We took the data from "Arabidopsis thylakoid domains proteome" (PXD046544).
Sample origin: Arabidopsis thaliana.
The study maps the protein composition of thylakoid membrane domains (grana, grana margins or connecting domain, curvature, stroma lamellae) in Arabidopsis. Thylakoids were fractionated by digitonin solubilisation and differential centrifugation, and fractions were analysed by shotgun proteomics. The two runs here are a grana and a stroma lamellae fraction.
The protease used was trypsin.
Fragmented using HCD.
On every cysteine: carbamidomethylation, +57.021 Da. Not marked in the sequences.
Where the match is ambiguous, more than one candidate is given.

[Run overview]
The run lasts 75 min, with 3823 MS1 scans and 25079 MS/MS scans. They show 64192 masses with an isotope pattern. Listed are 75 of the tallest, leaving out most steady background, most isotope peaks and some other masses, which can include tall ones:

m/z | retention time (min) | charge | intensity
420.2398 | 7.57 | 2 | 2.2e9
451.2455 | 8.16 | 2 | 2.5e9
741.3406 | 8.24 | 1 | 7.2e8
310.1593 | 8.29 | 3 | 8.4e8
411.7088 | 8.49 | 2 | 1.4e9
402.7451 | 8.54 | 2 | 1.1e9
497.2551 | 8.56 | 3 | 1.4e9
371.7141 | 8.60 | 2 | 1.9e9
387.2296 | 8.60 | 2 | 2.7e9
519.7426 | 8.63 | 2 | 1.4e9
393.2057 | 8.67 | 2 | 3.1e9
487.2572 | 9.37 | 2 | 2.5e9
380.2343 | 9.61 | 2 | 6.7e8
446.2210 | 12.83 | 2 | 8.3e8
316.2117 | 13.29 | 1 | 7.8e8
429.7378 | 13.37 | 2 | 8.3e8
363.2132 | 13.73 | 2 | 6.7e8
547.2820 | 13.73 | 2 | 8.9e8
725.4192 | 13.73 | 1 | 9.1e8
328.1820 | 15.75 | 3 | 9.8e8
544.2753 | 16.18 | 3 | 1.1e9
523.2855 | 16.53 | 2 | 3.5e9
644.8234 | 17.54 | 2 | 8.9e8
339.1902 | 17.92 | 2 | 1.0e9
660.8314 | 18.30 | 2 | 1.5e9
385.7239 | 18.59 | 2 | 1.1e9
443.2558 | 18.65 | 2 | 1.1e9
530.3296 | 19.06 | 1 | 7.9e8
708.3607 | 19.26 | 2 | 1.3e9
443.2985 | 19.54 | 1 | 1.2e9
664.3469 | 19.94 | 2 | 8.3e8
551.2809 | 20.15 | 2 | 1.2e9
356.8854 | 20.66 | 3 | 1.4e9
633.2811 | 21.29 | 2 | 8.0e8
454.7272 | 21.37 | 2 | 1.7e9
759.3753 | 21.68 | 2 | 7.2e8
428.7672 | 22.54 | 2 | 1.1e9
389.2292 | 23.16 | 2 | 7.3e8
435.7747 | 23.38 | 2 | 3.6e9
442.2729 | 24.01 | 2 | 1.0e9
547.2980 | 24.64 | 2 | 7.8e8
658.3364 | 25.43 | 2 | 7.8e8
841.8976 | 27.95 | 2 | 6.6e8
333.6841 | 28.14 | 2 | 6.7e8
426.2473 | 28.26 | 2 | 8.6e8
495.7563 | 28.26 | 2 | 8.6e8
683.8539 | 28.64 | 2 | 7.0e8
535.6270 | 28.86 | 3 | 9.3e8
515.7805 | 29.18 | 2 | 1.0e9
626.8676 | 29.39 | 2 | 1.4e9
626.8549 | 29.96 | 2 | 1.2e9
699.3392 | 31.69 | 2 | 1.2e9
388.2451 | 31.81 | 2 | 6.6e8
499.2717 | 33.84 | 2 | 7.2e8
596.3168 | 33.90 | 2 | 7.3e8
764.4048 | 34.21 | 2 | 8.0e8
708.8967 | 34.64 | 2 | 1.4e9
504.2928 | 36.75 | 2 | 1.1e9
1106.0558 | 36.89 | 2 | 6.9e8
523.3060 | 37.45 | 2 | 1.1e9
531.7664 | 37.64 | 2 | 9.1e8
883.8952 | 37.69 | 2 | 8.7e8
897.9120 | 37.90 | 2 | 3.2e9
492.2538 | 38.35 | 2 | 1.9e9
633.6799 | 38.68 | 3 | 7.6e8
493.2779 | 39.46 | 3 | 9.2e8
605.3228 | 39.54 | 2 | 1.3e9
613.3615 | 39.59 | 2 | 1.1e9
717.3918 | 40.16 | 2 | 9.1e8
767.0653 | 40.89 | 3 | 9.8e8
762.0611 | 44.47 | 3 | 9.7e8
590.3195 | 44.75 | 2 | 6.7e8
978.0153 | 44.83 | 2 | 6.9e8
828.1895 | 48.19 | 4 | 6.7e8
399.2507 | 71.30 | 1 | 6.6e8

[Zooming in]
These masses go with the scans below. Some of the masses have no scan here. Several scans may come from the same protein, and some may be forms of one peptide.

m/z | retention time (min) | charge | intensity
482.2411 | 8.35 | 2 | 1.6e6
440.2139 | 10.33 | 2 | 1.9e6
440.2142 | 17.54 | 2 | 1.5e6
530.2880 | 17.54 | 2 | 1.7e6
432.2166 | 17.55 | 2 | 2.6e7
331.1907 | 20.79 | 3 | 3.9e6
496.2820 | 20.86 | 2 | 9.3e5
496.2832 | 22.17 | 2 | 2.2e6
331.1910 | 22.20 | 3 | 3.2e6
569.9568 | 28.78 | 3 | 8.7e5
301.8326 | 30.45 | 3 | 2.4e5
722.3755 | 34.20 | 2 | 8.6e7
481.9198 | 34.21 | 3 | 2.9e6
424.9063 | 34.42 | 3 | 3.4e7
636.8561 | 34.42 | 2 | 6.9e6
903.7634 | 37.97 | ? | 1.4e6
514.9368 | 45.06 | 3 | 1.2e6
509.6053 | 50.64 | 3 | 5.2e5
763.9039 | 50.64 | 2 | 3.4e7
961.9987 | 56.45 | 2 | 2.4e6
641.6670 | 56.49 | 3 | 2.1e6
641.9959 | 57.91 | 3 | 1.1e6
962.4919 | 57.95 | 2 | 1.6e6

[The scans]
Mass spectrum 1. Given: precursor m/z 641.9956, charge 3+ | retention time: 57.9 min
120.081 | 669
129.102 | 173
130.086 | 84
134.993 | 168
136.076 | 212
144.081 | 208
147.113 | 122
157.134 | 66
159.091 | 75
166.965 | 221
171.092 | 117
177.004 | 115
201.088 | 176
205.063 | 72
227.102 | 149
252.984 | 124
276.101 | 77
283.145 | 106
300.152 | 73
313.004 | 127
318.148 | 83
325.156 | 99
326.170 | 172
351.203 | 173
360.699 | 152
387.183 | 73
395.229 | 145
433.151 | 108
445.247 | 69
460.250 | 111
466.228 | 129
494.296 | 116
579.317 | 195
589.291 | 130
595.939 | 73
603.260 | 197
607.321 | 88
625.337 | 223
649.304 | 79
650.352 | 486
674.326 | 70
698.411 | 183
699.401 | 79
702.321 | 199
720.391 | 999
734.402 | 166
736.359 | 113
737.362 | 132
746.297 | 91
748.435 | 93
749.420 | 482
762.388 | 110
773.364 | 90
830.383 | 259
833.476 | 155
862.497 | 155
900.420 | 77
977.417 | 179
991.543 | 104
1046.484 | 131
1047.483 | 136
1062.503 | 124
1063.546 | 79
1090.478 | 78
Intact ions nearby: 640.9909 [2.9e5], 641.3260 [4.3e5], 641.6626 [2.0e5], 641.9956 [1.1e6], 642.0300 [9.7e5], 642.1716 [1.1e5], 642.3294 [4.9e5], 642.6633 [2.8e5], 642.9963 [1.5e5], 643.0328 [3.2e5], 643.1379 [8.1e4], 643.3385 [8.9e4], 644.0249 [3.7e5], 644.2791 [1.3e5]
Call: FDGNSELVAELVALN[Deamidated]GFK - high
From: Rhodanese-like domain-containing protein 4, chloroplastic (STR4, Q9M158)
Assignments:
| m/z | ion |
|---|---|
| 147.113 | y1 |
| 351.203 | y3 |
| 466.228 | y4 |
| 579.317 | y5 |
| 650.352 | y6 |
| 749.420 | y7 |
| 862.497 | y8 |
| 991.543 | y9 |
| 129.102 | y1-H2O |
| 130.086 | y1-NH3 |
| 746.297 | b7-NH3 |
| 120.081 | imm F |

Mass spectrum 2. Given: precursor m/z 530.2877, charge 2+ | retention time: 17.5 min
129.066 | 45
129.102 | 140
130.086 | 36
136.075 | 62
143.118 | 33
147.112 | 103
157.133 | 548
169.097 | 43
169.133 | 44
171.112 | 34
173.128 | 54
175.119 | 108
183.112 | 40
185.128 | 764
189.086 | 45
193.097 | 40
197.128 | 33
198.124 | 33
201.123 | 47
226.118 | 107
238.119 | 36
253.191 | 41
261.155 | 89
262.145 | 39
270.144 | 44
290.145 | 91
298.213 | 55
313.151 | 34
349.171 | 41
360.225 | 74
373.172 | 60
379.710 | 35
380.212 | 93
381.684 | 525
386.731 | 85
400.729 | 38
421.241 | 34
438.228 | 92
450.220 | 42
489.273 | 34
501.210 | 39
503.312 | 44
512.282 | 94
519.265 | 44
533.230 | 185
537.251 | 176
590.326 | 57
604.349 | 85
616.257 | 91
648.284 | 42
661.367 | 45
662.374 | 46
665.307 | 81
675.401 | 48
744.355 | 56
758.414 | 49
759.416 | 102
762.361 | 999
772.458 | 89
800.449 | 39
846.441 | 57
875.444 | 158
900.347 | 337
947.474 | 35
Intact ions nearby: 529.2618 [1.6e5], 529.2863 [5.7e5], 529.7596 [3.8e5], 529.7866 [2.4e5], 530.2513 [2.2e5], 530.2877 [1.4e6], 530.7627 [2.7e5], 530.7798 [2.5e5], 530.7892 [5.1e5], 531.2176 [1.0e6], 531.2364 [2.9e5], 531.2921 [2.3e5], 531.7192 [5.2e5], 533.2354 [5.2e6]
Call: ALLPQSTSN[Deamidated]K - high
From: Rhodanese-like domain-containing protein 4, chloroplastic (STR4, Q9M158)
Assignments:
| m/z | ion |
|---|---|
| 147.112 | y1 |
| 349.171 | y3 |
| 450.220 | y4 |
| 537.251 | y5 |
| 665.307 | y6 |
| 762.361 | y7 |
| 381.684 | y7 2+ |
| 875.444 | y8 |
| 438.228 | y8 2+ |
| 185.128 | b2 |
| 298.213 | b3 |
| 129.102 | y1-H2O |
| 130.086 | y1-NH3 |
| 648.284 | y6-NH3 |
| 744.355 | y7-H2O |
| 373.172 | y7-NH3 2+ |
| 157.133 | a2 |
| 189.086 | int ST |
| 198.124 | int PQ-CO |
| 226.118 | int PQ |
| 313.151 | int PQS |
| 616.257 | int PQSTSN[Deamidated] |

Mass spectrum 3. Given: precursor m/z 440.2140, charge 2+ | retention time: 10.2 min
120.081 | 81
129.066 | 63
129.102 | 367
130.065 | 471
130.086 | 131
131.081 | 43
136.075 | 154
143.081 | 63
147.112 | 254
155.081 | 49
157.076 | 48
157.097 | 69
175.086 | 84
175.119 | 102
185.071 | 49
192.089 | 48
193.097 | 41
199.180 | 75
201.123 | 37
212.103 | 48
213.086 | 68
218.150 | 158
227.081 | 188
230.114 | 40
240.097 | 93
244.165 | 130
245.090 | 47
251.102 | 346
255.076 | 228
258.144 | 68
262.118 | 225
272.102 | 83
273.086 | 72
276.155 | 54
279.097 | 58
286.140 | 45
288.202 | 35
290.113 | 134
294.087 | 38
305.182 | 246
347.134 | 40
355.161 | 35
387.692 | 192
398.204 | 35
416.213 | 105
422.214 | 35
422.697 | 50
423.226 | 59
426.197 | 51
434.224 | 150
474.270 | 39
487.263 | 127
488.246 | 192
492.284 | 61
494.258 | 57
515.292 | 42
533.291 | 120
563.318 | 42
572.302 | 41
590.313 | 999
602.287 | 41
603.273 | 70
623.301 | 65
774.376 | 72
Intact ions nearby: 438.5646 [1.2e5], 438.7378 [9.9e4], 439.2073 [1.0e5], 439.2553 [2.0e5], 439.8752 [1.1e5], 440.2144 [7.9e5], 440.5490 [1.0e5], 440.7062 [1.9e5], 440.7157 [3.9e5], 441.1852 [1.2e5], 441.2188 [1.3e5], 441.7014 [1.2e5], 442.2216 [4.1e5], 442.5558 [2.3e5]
Call: SW[Oxidation]GVESAK - moderate
From: Rhodanese-like domain-containing protein 4, chloroplastic (STR4, Q9M158), if the peptide is right
Assignments:
| m/z | ion |
|---|---|
| 147.112 | y1 |
| 218.150 | y2 |
| 305.182 | y3 |
| 434.224 | y4 |
| 533.291 | y5 |
| 590.313 | y6 |
| 290.113 | b2 |
| 347.134 | b3 |
| 129.102 | y1-H2O |
| 130.086 | y1-NH3 |
| 201.123 | y2-NH3 |
| 416.213 | y4-H2O |
| 258.144 | y5-H2O 2+ |
| 572.302 | y6-H2O |
| 774.376 | y7-H2O |
| 387.692 | y7-H2O 2+ |
| 272.102 | b2-H2O |
| 262.118 | a2 |
| 157.097 | int GV |
| 286.140 | int GVE |

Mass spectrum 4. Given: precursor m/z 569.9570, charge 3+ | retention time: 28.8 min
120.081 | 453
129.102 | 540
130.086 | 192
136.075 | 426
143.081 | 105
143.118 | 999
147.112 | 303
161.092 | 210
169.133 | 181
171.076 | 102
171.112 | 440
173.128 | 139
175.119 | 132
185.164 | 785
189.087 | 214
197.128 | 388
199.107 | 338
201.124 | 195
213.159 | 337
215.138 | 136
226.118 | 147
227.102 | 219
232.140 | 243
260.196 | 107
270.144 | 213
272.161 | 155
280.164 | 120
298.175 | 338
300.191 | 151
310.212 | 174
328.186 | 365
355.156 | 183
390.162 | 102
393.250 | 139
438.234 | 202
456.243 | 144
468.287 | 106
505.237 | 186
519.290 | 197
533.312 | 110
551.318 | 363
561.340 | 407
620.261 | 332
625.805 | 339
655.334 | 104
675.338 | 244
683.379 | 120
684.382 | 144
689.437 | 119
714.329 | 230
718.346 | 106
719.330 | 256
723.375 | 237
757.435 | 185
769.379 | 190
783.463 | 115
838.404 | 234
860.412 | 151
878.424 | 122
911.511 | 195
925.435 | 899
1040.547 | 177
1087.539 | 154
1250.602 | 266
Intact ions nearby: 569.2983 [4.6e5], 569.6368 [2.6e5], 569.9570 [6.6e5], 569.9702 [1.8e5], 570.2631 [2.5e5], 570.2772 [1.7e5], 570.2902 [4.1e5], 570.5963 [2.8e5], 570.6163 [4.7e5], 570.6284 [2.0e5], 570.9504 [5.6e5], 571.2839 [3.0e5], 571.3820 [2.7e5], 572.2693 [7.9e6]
Call: AVSTVYN[Ammonia-loss]GEDKPGFLK - moderate
From: Rhodanese-like domain-containing protein 4, chloroplastic (STR4, Q9M158), if the peptide is right
Assignments:
| m/z | ion |
|---|---|
| 147.112 | y1 |
| 260.196 | y2 |
| 561.340 | y5 |
| 689.437 | y6 |
| 1087.539 | y10 |
| 1250.602 | y11 |
| 625.805 | y11 2+ |
| 675.338 | y12 2+ |
| 769.379 | y14 2+ |
| 171.112 | b2 |
| 718.346 | b7 |
| 129.102 | y1-H2O |
| 130.086 | y1-NH3 |
| 143.118 | a2 |
| 120.081 | imm F |
| 136.075 | imm Y |

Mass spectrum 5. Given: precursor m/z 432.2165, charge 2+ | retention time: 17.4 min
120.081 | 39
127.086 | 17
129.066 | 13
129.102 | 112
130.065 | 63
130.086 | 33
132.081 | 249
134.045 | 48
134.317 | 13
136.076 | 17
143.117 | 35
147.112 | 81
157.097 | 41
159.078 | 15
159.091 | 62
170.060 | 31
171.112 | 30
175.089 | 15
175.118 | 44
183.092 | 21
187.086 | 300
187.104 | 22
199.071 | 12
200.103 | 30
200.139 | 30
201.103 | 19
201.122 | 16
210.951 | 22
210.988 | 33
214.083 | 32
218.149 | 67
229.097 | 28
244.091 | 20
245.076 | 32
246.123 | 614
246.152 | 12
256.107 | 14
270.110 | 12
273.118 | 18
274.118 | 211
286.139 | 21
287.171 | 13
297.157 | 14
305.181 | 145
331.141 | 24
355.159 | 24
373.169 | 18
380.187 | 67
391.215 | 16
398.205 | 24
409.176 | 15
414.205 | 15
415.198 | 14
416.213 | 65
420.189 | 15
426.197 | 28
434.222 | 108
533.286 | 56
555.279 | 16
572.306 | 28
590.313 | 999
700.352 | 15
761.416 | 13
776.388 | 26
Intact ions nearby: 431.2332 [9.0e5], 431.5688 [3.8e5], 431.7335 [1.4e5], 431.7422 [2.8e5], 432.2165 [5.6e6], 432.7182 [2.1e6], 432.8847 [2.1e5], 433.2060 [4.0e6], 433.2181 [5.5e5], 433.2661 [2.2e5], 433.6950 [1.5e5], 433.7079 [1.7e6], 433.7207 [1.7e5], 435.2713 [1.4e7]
Call: SWGVESAK - very high
From: Rhodanese-like domain-containing protein 4, chloroplastic (STR4, Q9M158)
Assignments:
| m/z | ion |
|---|---|
| 147.112 | y1 |
| 218.149 | y2 |
| 305.181 | y3 |
| 434.222 | y4 |
| 533.286 | y5 |
| 590.313 | y6 |
| 776.388 | y7 |
| 274.118 | b2 |
| 331.141 | b3 |
| 129.102 | y1-H2O |
| 130.086 | y1-NH3 |
| 200.139 | y2-H2O |
| 201.122 | y2-NH3 |
| 287.171 | y3-H2O |
| 416.213 | y4-H2O |
| 572.306 | y6-H2O |
| 380.187 | y7-NH3 2+ |
| 256.107 | b2-H2O |
| 246.123 | a2 |
| 157.097 | int GV |
| 159.078 | int SA |
| 286.139 | int GVE |
| 373.169 | int GVES |
| 159.091 | imm W |

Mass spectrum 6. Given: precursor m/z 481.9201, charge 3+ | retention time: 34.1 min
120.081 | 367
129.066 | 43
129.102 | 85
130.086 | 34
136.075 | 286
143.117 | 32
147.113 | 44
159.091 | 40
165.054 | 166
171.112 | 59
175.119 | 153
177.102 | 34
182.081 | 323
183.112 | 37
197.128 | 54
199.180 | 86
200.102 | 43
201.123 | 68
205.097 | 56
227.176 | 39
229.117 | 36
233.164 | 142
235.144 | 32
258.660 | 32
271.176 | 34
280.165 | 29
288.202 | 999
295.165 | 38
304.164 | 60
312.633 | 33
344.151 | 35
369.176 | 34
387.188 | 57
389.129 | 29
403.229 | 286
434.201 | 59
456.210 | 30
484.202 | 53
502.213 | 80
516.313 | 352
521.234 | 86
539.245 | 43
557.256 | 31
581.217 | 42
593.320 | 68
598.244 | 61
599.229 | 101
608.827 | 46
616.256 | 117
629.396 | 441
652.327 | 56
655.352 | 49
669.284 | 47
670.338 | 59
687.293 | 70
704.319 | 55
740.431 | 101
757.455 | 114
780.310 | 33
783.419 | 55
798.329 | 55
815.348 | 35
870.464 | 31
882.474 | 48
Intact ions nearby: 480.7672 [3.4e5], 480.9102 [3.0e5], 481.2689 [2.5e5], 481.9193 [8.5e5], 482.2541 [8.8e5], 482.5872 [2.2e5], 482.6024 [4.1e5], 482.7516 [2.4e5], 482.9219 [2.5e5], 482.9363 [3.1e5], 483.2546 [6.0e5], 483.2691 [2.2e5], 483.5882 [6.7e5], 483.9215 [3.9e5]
Call: LGTDDNAQLLDIR - very high
From: Rhodanese-like domain-containing protein 4, chloroplastic (STR4, Q9M158)
Assignments:
| m/z | ion |
|---|---|
| 175.119 | y1 |
| 288.202 | y2 |
| 403.229 | y3 |
| 516.313 | y4 |
| 258.660 | y4 2+ |
| 629.396 | y5 |
| 757.455 | y6 |
| 171.112 | b2 |
| 387.188 | b4 |
| 502.213 | b5 |
| 616.256 | b6 |
| 687.293 | b7 |
| 815.348 | b8 |
| 271.176 | y2-NH3 |
| 740.431 | y6-NH3 |
| 369.176 | b4-H2O |
| 484.202 | b5-H2O |
| 598.244 | b6-H2O |
| 599.229 | b6-NH3 |
| 669.284 | b7-H2O |
| 798.329 | b8-NH3 |
| 143.117 | a2 |
| 199.180 | int LL-CO |
| 200.102 | int AQ |
| 201.123 | int LD-CO |
| 227.176 | int LL |
| 229.117 | int LD |
| 389.129 | int GTDD |

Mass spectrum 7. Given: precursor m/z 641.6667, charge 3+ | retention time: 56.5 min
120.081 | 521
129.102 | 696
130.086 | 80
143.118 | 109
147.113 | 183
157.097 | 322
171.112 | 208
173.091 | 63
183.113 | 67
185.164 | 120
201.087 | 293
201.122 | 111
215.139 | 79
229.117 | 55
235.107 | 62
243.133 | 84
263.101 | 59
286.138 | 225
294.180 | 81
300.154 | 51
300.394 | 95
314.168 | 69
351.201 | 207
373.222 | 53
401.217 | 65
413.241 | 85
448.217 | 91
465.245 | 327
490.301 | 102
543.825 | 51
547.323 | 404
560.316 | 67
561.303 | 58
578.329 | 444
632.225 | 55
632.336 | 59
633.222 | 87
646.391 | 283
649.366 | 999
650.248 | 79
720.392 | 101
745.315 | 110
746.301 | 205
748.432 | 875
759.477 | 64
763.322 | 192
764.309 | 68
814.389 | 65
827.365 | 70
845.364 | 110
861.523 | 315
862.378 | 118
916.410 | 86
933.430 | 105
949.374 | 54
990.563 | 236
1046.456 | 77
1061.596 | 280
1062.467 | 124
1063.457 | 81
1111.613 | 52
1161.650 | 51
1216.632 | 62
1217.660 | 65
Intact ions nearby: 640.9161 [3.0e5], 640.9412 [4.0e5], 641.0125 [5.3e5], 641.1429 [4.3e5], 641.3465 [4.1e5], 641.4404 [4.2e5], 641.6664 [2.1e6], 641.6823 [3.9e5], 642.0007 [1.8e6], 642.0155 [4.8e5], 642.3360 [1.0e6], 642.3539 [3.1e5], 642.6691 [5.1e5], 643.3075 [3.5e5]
Compared with scan 1, this peptide measures about 0.99 Da lighter. Shared peaks include that scan's y1 and y3. Moved by the same mass: that scan's y4 to 465.245, y5 to 578.329, y6 to 649.366, y7 to 748.432, y8 to 861.523.
Call: FDGNSELVAELVALNGFK - very high
From: Rhodanese-like domain-containing protein 4, chloroplastic (STR4, Q9M158)
Assignments:
| m/z | ion |
|---|---|
| 147.113 | y1 |
| 294.180 | y2 |
| 351.201 | y3 |
| 465.245 | y4 |
| 578.329 | y5 |
| 649.366 | y6 |
| 748.432 | y7 |
| 861.523 | y8 |
| 990.563 | y9 |
| 1061.596 | y10 |
| 263.101 | b2 |
| 650.248 | b6 |
| 763.322 | b7 |
| 933.430 | b9 |
| 1062.467 | b10 |
| 129.102 | y1-H2O |
| 130.086 | y1-NH3 |
| 448.217 | y4-NH3 |
| 561.303 | y5-NH3 |
| 632.336 | y6-NH3 |
| 632.225 | b6-H2O |
| 633.222 | b6-NH3 |
| 745.315 | b7-H2O |
| 746.301 | b7-NH3 |
| 845.364 | b8-NH3 |
| 916.410 | b9-NH3 |
| 235.107 | a2 |
| 143.118 | int VA-CO |
| 171.112 | int VA |
| 173.091 | int AE-CO |
| 201.087 | int AE |
| 215.139 | int EL-CO |
| 243.133 | int EL |
| 300.154 | int VAE |
| 314.168 | int AEL |
| 413.241 | int ELVA |
| 120.081 | imm F |

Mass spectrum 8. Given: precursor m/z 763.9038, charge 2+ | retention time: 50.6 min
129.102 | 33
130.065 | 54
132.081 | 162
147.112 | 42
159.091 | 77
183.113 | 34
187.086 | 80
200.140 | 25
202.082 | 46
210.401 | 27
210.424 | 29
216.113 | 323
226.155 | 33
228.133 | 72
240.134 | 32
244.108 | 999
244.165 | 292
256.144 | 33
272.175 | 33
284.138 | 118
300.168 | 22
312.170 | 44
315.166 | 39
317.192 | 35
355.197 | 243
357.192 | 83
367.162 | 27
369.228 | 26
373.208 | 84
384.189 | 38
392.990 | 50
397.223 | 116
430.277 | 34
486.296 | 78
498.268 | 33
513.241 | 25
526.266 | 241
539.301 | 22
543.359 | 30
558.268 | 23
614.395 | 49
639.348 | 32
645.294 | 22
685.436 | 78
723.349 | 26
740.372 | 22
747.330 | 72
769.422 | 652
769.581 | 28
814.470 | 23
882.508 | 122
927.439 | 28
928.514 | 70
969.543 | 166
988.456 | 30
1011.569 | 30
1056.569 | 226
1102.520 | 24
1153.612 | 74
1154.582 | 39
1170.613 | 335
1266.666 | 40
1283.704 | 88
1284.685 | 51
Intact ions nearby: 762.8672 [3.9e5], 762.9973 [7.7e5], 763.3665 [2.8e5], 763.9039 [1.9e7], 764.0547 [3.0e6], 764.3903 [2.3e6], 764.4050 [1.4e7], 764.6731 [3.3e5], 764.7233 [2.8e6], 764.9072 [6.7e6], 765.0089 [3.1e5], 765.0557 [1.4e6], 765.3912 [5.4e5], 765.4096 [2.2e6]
Call: GWLNSSLPWIEPK - very high
From: Rhodanese-like domain-containing protein 4, chloroplastic (STR4, Q9M158)
Assignments:
| m/z | ion |
|---|---|
| 147.112 | y1 |
| 244.165 | y2 |
| 373.208 | y3 |
| 486.296 | y4 |
| 769.422 | y6 |
| 882.508 | y7 |
| 969.543 | y8 |
| 1056.569 | y9 |
| 1170.613 | y10 |
| 1283.704 | y11 |
| 244.108 | b2 |
| 357.192 | b3 |
| 558.268 | b5 |
| 645.294 | b6 |
| 129.102 | y1-H2O |
| 226.155 | y2-H2O |
| 355.197 | y3-H2O |
| 1266.666 | y11-NH3 |
| 740.372 | b7-H2O |
| 216.113 | a2 |
| 200.140 | int LN-CO |
| 202.082 | int NS |
| 228.133 | int LN |
| 256.144 | int PW-CO |
| 272.175 | int WL-CO |
| 284.138 | int PW |
| 300.168 | int WL |
| 315.166 | int LNS |
| 397.223 | int LPW |
| 526.266 | int PWIE |
| 159.091 | imm W |

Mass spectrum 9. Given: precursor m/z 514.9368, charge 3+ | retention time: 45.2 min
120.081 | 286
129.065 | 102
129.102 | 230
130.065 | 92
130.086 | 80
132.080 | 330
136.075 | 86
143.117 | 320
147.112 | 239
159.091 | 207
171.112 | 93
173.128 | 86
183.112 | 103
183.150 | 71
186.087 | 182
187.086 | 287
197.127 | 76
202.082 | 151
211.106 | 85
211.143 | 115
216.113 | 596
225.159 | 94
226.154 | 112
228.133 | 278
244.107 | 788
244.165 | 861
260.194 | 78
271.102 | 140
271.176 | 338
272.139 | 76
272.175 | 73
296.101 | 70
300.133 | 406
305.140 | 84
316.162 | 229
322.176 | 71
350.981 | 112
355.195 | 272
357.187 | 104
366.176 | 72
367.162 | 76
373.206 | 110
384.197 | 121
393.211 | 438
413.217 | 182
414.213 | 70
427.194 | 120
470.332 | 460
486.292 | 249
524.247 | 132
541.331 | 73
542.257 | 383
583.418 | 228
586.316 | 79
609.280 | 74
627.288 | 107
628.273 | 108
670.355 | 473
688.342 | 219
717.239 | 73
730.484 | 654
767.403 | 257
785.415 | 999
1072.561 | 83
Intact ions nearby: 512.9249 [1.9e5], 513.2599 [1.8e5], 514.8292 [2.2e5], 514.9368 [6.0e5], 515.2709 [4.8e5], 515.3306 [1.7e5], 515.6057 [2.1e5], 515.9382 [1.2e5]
Compared with scan 8, the neutral mass is about 16.00 Da heavier. Recurring here: scan 8's b2, b3, y1, y2, y3 and y4. Moved by the same mass: that scan's y6 to 785.415, y9 to 1072.561.
Call: GWLNSSLPW[Oxidation]IEPK - moderate; GWLNSSLP[Oxidation]WIEPK - very low
The fragments leave the site open.
From: Rhodanese-like domain-containing protein 4, chloroplastic (STR4, Q9M158), if the peptide is right
Assignments (best match):
| m/z | ion |
|---|---|
| 147.112 | y1 |
| 244.165 | y2 |
| 373.206 | y3 |
| 486.292 | y4 |
| 785.415 | y6 |
| 393.211 | y6 2+ |
| 1072.561 | y9 |
| 244.107 | b2 |
| 357.187 | b3 |
| 129.102 | y1-H2O |
| 130.086 | y1-NH3 |
| 226.154 | y2-H2O |
| 355.195 | y3-H2O |
| 670.355 | y5-H2O |
| 767.403 | y6-H2O |
| 627.288 | b6-H2O |
| 628.273 | b6-NH3 |
| 216.113 | a2 |
| 183.150 | int LP-CO |
| 202.082 | int NS |
| 211.143 | int LP |
| 228.133 | int LN |
| 272.139 | int PW[Oxidation]-CO |
| 300.133 | int PW[Oxidation] |
| 316.162 | int W[Oxidation]I |
| 413.217 | int LPW[Oxidation] |
| 414.213 | int WLN |
| 542.257 | int PW[Oxidation]IE |
| 159.091 | imm W |

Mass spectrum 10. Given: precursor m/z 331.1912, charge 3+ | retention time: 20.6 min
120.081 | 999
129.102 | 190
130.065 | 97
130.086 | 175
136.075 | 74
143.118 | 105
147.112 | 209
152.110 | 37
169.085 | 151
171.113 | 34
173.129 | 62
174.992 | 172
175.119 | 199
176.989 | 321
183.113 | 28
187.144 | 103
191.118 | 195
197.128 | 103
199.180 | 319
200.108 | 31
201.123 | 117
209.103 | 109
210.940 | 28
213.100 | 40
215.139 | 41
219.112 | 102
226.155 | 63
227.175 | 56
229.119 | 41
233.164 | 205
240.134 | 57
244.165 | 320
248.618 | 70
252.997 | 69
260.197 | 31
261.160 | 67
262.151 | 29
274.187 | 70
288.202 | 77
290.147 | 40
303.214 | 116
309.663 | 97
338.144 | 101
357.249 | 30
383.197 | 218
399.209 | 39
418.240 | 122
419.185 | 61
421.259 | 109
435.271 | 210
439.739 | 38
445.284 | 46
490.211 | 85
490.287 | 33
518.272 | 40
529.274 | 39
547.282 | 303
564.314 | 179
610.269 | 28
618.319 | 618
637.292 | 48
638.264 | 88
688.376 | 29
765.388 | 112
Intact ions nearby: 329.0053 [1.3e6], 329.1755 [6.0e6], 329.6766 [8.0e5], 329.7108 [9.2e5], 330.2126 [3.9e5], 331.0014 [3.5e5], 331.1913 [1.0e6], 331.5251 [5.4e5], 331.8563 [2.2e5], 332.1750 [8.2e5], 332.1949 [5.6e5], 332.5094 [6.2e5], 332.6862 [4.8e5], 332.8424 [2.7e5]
Call: LLFAEDRK - very high
From: Rhodanese-like domain-containing protein 4, chloroplastic (STR4, Q9M158)
Assignments:
| m/z | ion |
|---|---|
| 147.112 | y1 |
| 303.214 | y2 |
| 152.110 | y2 2+ |
| 418.240 | y3 |
| 547.282 | y4 |
| 618.319 | y5 |
| 309.663 | y5 2+ |
| 765.388 | y6 |
| 383.197 | y6 2+ |
| 439.739 | y7 2+ |
| 227.175 | b2 |
| 445.284 | b4 |
| 129.102 | y1-H2O |
| 130.086 | y1-NH3 |
| 529.274 | y4-H2O |
| 199.180 | a2 |
| 191.118 | int FA-CO |
| 219.112 | int FA |
| 233.164 | int LF-CO |
| 261.160 | int LF |
| 120.081 | imm F |

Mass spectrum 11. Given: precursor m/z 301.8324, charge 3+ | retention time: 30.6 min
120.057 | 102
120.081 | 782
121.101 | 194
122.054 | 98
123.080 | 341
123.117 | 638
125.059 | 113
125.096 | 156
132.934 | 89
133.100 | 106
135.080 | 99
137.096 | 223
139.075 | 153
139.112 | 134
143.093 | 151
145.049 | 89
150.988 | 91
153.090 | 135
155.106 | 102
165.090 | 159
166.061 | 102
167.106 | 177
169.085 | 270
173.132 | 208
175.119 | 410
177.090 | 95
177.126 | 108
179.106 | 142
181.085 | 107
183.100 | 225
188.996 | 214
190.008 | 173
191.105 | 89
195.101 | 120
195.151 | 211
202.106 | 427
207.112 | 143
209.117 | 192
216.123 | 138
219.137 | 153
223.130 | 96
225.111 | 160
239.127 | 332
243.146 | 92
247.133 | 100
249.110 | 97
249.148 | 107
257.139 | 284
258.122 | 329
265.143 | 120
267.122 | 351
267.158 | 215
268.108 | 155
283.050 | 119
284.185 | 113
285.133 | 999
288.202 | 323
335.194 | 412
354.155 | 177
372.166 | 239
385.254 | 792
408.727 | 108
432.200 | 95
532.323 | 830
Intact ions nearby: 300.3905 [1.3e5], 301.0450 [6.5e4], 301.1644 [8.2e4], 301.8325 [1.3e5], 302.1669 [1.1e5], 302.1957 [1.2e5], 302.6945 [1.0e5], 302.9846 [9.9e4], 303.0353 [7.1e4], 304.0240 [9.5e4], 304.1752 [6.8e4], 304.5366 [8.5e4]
Call: SFHFPIR - very high
From: Protein Ycf2 (ycf2-A, P56786)
Assignments:
| m/z | ion |
|---|---|
| 175.119 | y1 |
| 288.202 | y2 |
| 385.254 | y3 |
| 532.323 | y4 |
| 335.194 | y5 2+ |
| 408.727 | y6 2+ |
| 372.166 | b3 |
| 354.155 | b3-H2O |
| 207.112 | a2 |
| 432.200 | int FHF |
| 120.081 | imm F |

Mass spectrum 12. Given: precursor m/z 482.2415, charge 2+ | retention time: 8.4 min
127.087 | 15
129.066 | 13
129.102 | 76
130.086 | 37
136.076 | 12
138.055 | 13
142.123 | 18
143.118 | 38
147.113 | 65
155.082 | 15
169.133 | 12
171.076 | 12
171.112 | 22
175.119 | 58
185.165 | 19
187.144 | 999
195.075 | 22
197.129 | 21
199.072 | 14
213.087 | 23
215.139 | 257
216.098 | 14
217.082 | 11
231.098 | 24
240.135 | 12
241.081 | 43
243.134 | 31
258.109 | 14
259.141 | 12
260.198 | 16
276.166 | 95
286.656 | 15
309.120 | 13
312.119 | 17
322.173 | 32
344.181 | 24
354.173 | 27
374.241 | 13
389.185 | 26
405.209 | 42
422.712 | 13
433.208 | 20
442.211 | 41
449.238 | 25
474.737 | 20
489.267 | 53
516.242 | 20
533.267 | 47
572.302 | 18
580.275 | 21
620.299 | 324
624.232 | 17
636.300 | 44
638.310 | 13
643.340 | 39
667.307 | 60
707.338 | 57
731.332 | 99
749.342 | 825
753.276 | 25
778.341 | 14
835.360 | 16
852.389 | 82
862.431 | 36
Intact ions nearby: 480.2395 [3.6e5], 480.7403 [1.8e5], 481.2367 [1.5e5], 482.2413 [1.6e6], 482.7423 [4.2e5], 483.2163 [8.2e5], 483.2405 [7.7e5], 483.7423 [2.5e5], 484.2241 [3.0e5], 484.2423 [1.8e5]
Call: TLESQETR - very high
From: Peptidyl-prolyl cis-trans isomerase CYP20-3, chloroplastic (CYP20-3, P34791)
Assignments:
| m/z | ion |
|---|---|
| 175.119 | y1 |
| 276.166 | y2 |
| 405.209 | y3 |
| 533.267 | y4 |
| 620.299 | y5 |
| 749.342 | y6 |
| 862.431 | y7 |
| 215.139 | b2 |
| 344.181 | b3 |
| 259.141 | y2-NH3 |
| 516.242 | y4-NH3 |
| 731.332 | y6-H2O |
| 422.712 | y7-H2O 2+ |
| 197.129 | b2-H2O |
| 187.144 | a2 |
| 199.072 | int ES-H2O |
| 213.087 | int ET-H2O |
| 216.098 | int SQ |
| 217.082 | int ES |
| 231.098 | int ET |
| 243.134 | int LE |
| 258.109 | int QE |

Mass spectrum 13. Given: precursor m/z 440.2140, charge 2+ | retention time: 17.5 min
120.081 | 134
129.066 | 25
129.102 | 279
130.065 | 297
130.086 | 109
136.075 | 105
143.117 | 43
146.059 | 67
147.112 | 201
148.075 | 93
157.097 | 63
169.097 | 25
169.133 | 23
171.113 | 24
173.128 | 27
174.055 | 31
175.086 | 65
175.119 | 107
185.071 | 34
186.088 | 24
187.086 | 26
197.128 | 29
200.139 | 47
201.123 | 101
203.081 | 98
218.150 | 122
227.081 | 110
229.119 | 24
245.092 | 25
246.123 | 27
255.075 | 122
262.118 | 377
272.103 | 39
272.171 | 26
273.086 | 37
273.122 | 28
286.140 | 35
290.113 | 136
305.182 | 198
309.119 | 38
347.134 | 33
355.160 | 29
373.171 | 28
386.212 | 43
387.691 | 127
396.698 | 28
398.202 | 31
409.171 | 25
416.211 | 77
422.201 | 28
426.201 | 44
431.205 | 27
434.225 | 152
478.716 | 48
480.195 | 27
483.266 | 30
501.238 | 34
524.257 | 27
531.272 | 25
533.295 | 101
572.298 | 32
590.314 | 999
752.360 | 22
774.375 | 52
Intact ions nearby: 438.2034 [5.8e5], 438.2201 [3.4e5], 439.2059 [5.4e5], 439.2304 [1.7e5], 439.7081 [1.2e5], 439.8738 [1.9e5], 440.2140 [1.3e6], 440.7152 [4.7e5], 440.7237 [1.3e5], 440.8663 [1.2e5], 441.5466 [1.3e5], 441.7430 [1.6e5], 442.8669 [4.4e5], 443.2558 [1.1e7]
Compared with scan 5, the neutral mass is about 16.00 Da heavier. The peaks in common include that scan's y1, y2, y3, y4, y5 and y6. Shifted by that mass: that scan's b2 to 290.113, b3 to 347.134.
Call: SW[Oxidation]GVESAK - high
From: Rhodanese-like domain-containing protein 4, chloroplastic (STR4, Q9M158)
Assignments:
| m/z | ion |
|---|---|
| 147.112 | y1 |
| 218.150 | y2 |
| 305.182 | y3 |
| 434.225 | y4 |
| 533.295 | y5 |
| 590.314 | y6 |
| 396.698 | y7 2+ |
| 290.113 | b2 |
| 347.134 | b3 |
| 129.102 | y1-H2O |
| 130.086 | y1-NH3 |
| 200.139 | y2-H2O |
| 201.123 | y2-NH3 |
| 416.211 | y4-H2O |
| 572.298 | y6-H2O |
| 774.375 | y7-H2O |
| 387.691 | y7-H2O 2+ |
| 272.103 | b2-H2O |
| 262.118 | a2 |
| 431.205 | precursor-H2O 2+ |
| 157.097 | int GV |
| 229.119 | int VE |
| 286.140 | int GVE |
| 373.171 | int GVES |

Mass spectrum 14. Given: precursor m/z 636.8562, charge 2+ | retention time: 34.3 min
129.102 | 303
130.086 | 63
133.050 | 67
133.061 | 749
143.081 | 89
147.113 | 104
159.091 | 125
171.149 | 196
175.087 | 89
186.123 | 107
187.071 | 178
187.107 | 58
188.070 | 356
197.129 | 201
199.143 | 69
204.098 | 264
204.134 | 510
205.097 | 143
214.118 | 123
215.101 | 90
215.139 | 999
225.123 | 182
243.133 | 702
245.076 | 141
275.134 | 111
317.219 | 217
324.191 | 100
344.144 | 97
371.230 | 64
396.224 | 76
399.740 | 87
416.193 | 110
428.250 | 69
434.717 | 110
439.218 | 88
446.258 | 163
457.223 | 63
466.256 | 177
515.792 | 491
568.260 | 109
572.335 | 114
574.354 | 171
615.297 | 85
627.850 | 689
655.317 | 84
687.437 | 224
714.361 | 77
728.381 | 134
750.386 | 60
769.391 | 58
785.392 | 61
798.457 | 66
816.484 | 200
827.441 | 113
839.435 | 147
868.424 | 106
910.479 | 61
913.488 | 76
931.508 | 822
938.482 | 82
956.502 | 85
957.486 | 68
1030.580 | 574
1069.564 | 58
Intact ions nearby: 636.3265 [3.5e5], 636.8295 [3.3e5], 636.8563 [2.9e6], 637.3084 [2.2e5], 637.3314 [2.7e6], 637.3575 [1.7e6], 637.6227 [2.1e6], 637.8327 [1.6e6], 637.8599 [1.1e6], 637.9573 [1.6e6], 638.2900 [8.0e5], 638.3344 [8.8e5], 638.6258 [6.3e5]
Call: ELVDELKEIGK - very high
From: Rhodanese-like domain-containing protein 4, chloroplastic (STR4, Q9M158)
Assignments:
| m/z | ion |
|---|---|
| 147.113 | y1 |
| 204.134 | y2 |
| 317.219 | y3 |
| 446.258 | y4 |
| 574.354 | y5 |
| 687.437 | y6 |
| 816.484 | y7 |
| 931.508 | y8 |
| 466.256 | y8 2+ |
| 1030.580 | y9 |
| 515.792 | y9 2+ |
| 572.335 | y10 2+ |
| 243.133 | b2 |
| 457.223 | b4 |
| 827.441 | b7 |
| 956.502 | b8 |
| 1069.564 | b9 |
| 129.102 | y1-H2O |
| 130.086 | y1-NH3 |
| 186.123 | y2-H2O |
| 187.107 | y2-NH3 |
| 428.250 | y4-H2O |
| 798.457 | y7-H2O |
| 399.740 | y7-H2O 2+ |
| 913.488 | y8-H2O |
| 225.123 | b2-H2O |
| 324.191 | b3-H2O |
| 439.218 | b4-H2O |
| 568.260 | b5-H2O |
| 938.482 | b8-H2O |
| 215.139 | a2 |
| 627.850 | precursor-H2O 2+ |
| 215.101 | int VD |
| 245.076 | int DE |
| 344.144 | int VDE |
| 371.230 | int ELK |

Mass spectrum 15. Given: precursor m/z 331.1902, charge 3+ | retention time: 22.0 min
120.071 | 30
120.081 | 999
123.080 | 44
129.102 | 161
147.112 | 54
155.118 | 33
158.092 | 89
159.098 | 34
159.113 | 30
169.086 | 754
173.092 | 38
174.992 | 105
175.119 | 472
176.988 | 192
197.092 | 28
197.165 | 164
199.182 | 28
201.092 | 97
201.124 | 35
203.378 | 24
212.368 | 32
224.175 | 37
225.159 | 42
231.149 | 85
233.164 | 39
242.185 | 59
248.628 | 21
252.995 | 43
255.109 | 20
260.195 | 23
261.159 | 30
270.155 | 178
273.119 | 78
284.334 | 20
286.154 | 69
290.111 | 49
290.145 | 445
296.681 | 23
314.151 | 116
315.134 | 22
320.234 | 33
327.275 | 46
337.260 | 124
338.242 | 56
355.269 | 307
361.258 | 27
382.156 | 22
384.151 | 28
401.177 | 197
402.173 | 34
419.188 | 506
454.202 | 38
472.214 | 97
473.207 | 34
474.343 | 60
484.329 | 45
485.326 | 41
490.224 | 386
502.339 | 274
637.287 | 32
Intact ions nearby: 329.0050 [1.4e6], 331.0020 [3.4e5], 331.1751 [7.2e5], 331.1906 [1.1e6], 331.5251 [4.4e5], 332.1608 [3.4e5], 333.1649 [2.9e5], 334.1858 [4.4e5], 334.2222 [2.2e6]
Call: KLLFAEDR - very high
From: Rhodanese-like domain-containing protein 4, chloroplastic (STR4, Q9M158)
Assignments:
| m/z | ion |
|---|---|
| 175.119 | y1 |
| 290.145 | y2 |
| 419.188 | y3 |
| 490.224 | y4 |
| 637.287 | y5 |
| 242.185 | b2 |
| 355.269 | b3 |
| 502.339 | b4 |
| 158.092 | y1-NH3 |
| 273.119 | y2-NH3 |
| 401.177 | y3-H2O |
| 201.092 | y3-H2O 2+ |
| 472.214 | y4-H2O |
| 224.175 | b2-H2O |
| 225.159 | b2-NH3 |
| 337.260 | b3-H2O |
| 338.242 | b3-NH3 |
| 484.329 | b4-H2O |
| 327.275 | a3 |
| 474.343 | a4 |
| 233.164 | int LF-CO |
| 261.159 | int LF |
| 120.081 | imm F |

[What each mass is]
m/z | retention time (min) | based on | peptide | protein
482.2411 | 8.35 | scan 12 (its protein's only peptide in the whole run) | TLESQETR | CYP20-3 (rests on one peptide)
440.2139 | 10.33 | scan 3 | SW[Oxidation]GVESAK (uncertain) | STR4, if the peptide is right
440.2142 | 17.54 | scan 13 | SW[Oxidation]GVESAK | STR4
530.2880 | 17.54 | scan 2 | ALLPQSTSN[Deamidated]K | STR4
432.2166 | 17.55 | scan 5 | SWGVESAK | STR4
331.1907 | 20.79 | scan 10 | LLFAEDRK | STR4
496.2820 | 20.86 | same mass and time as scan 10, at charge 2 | LLFAEDRK | STR4
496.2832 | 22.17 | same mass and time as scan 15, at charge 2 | KLLFAEDR | STR4
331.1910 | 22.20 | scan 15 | KLLFAEDR | STR4
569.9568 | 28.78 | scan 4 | AVSTVYN[Ammonia-loss]GEDKPGFLK (uncertain) | STR4, if the peptide is right
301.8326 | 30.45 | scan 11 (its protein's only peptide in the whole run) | SFHFPIR | ycf2-A (rests on one peptide)
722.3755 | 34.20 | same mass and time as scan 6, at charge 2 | LGTDDNAQLLDIR | STR4
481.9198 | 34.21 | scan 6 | LGTDDNAQLLDIR | STR4
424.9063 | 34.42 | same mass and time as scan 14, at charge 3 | ELVDELKEIGK | STR4
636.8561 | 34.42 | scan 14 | ELVDELKEIGK | STR4
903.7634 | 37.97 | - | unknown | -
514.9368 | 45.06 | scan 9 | GWLNSSLPW[Oxidation]IEPK (uncertain) | STR4, if the peptide is right
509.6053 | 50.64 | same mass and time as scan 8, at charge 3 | GWLNSSLPWIEPK | STR4
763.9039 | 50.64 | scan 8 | GWLNSSLPWIEPK | STR4
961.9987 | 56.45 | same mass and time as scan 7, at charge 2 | FDGNSELVAELVALNGFK | STR4
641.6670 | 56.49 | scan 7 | FDGNSELVAELVALNGFK | STR4
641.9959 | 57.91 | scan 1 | FDGNSELVAELVALN[Deamidated]GFK | STR4
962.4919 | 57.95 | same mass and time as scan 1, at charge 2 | FDGNSELVAELVALN[Deamidated]GFK | STR4

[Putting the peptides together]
- Scans 1, 2, 5, 6, 7, 8, 10, 13, 14 and 15: 8 peptides of Rhodanese-like domain-containing protein 4, chloroplastic (STR4, Q9M158). These scans cover residues 129-136, 142-154, 209-226, 240-252, 316-324 and 342-362 of its 466 residues. Scans 3, 4 and 9 may belong here too.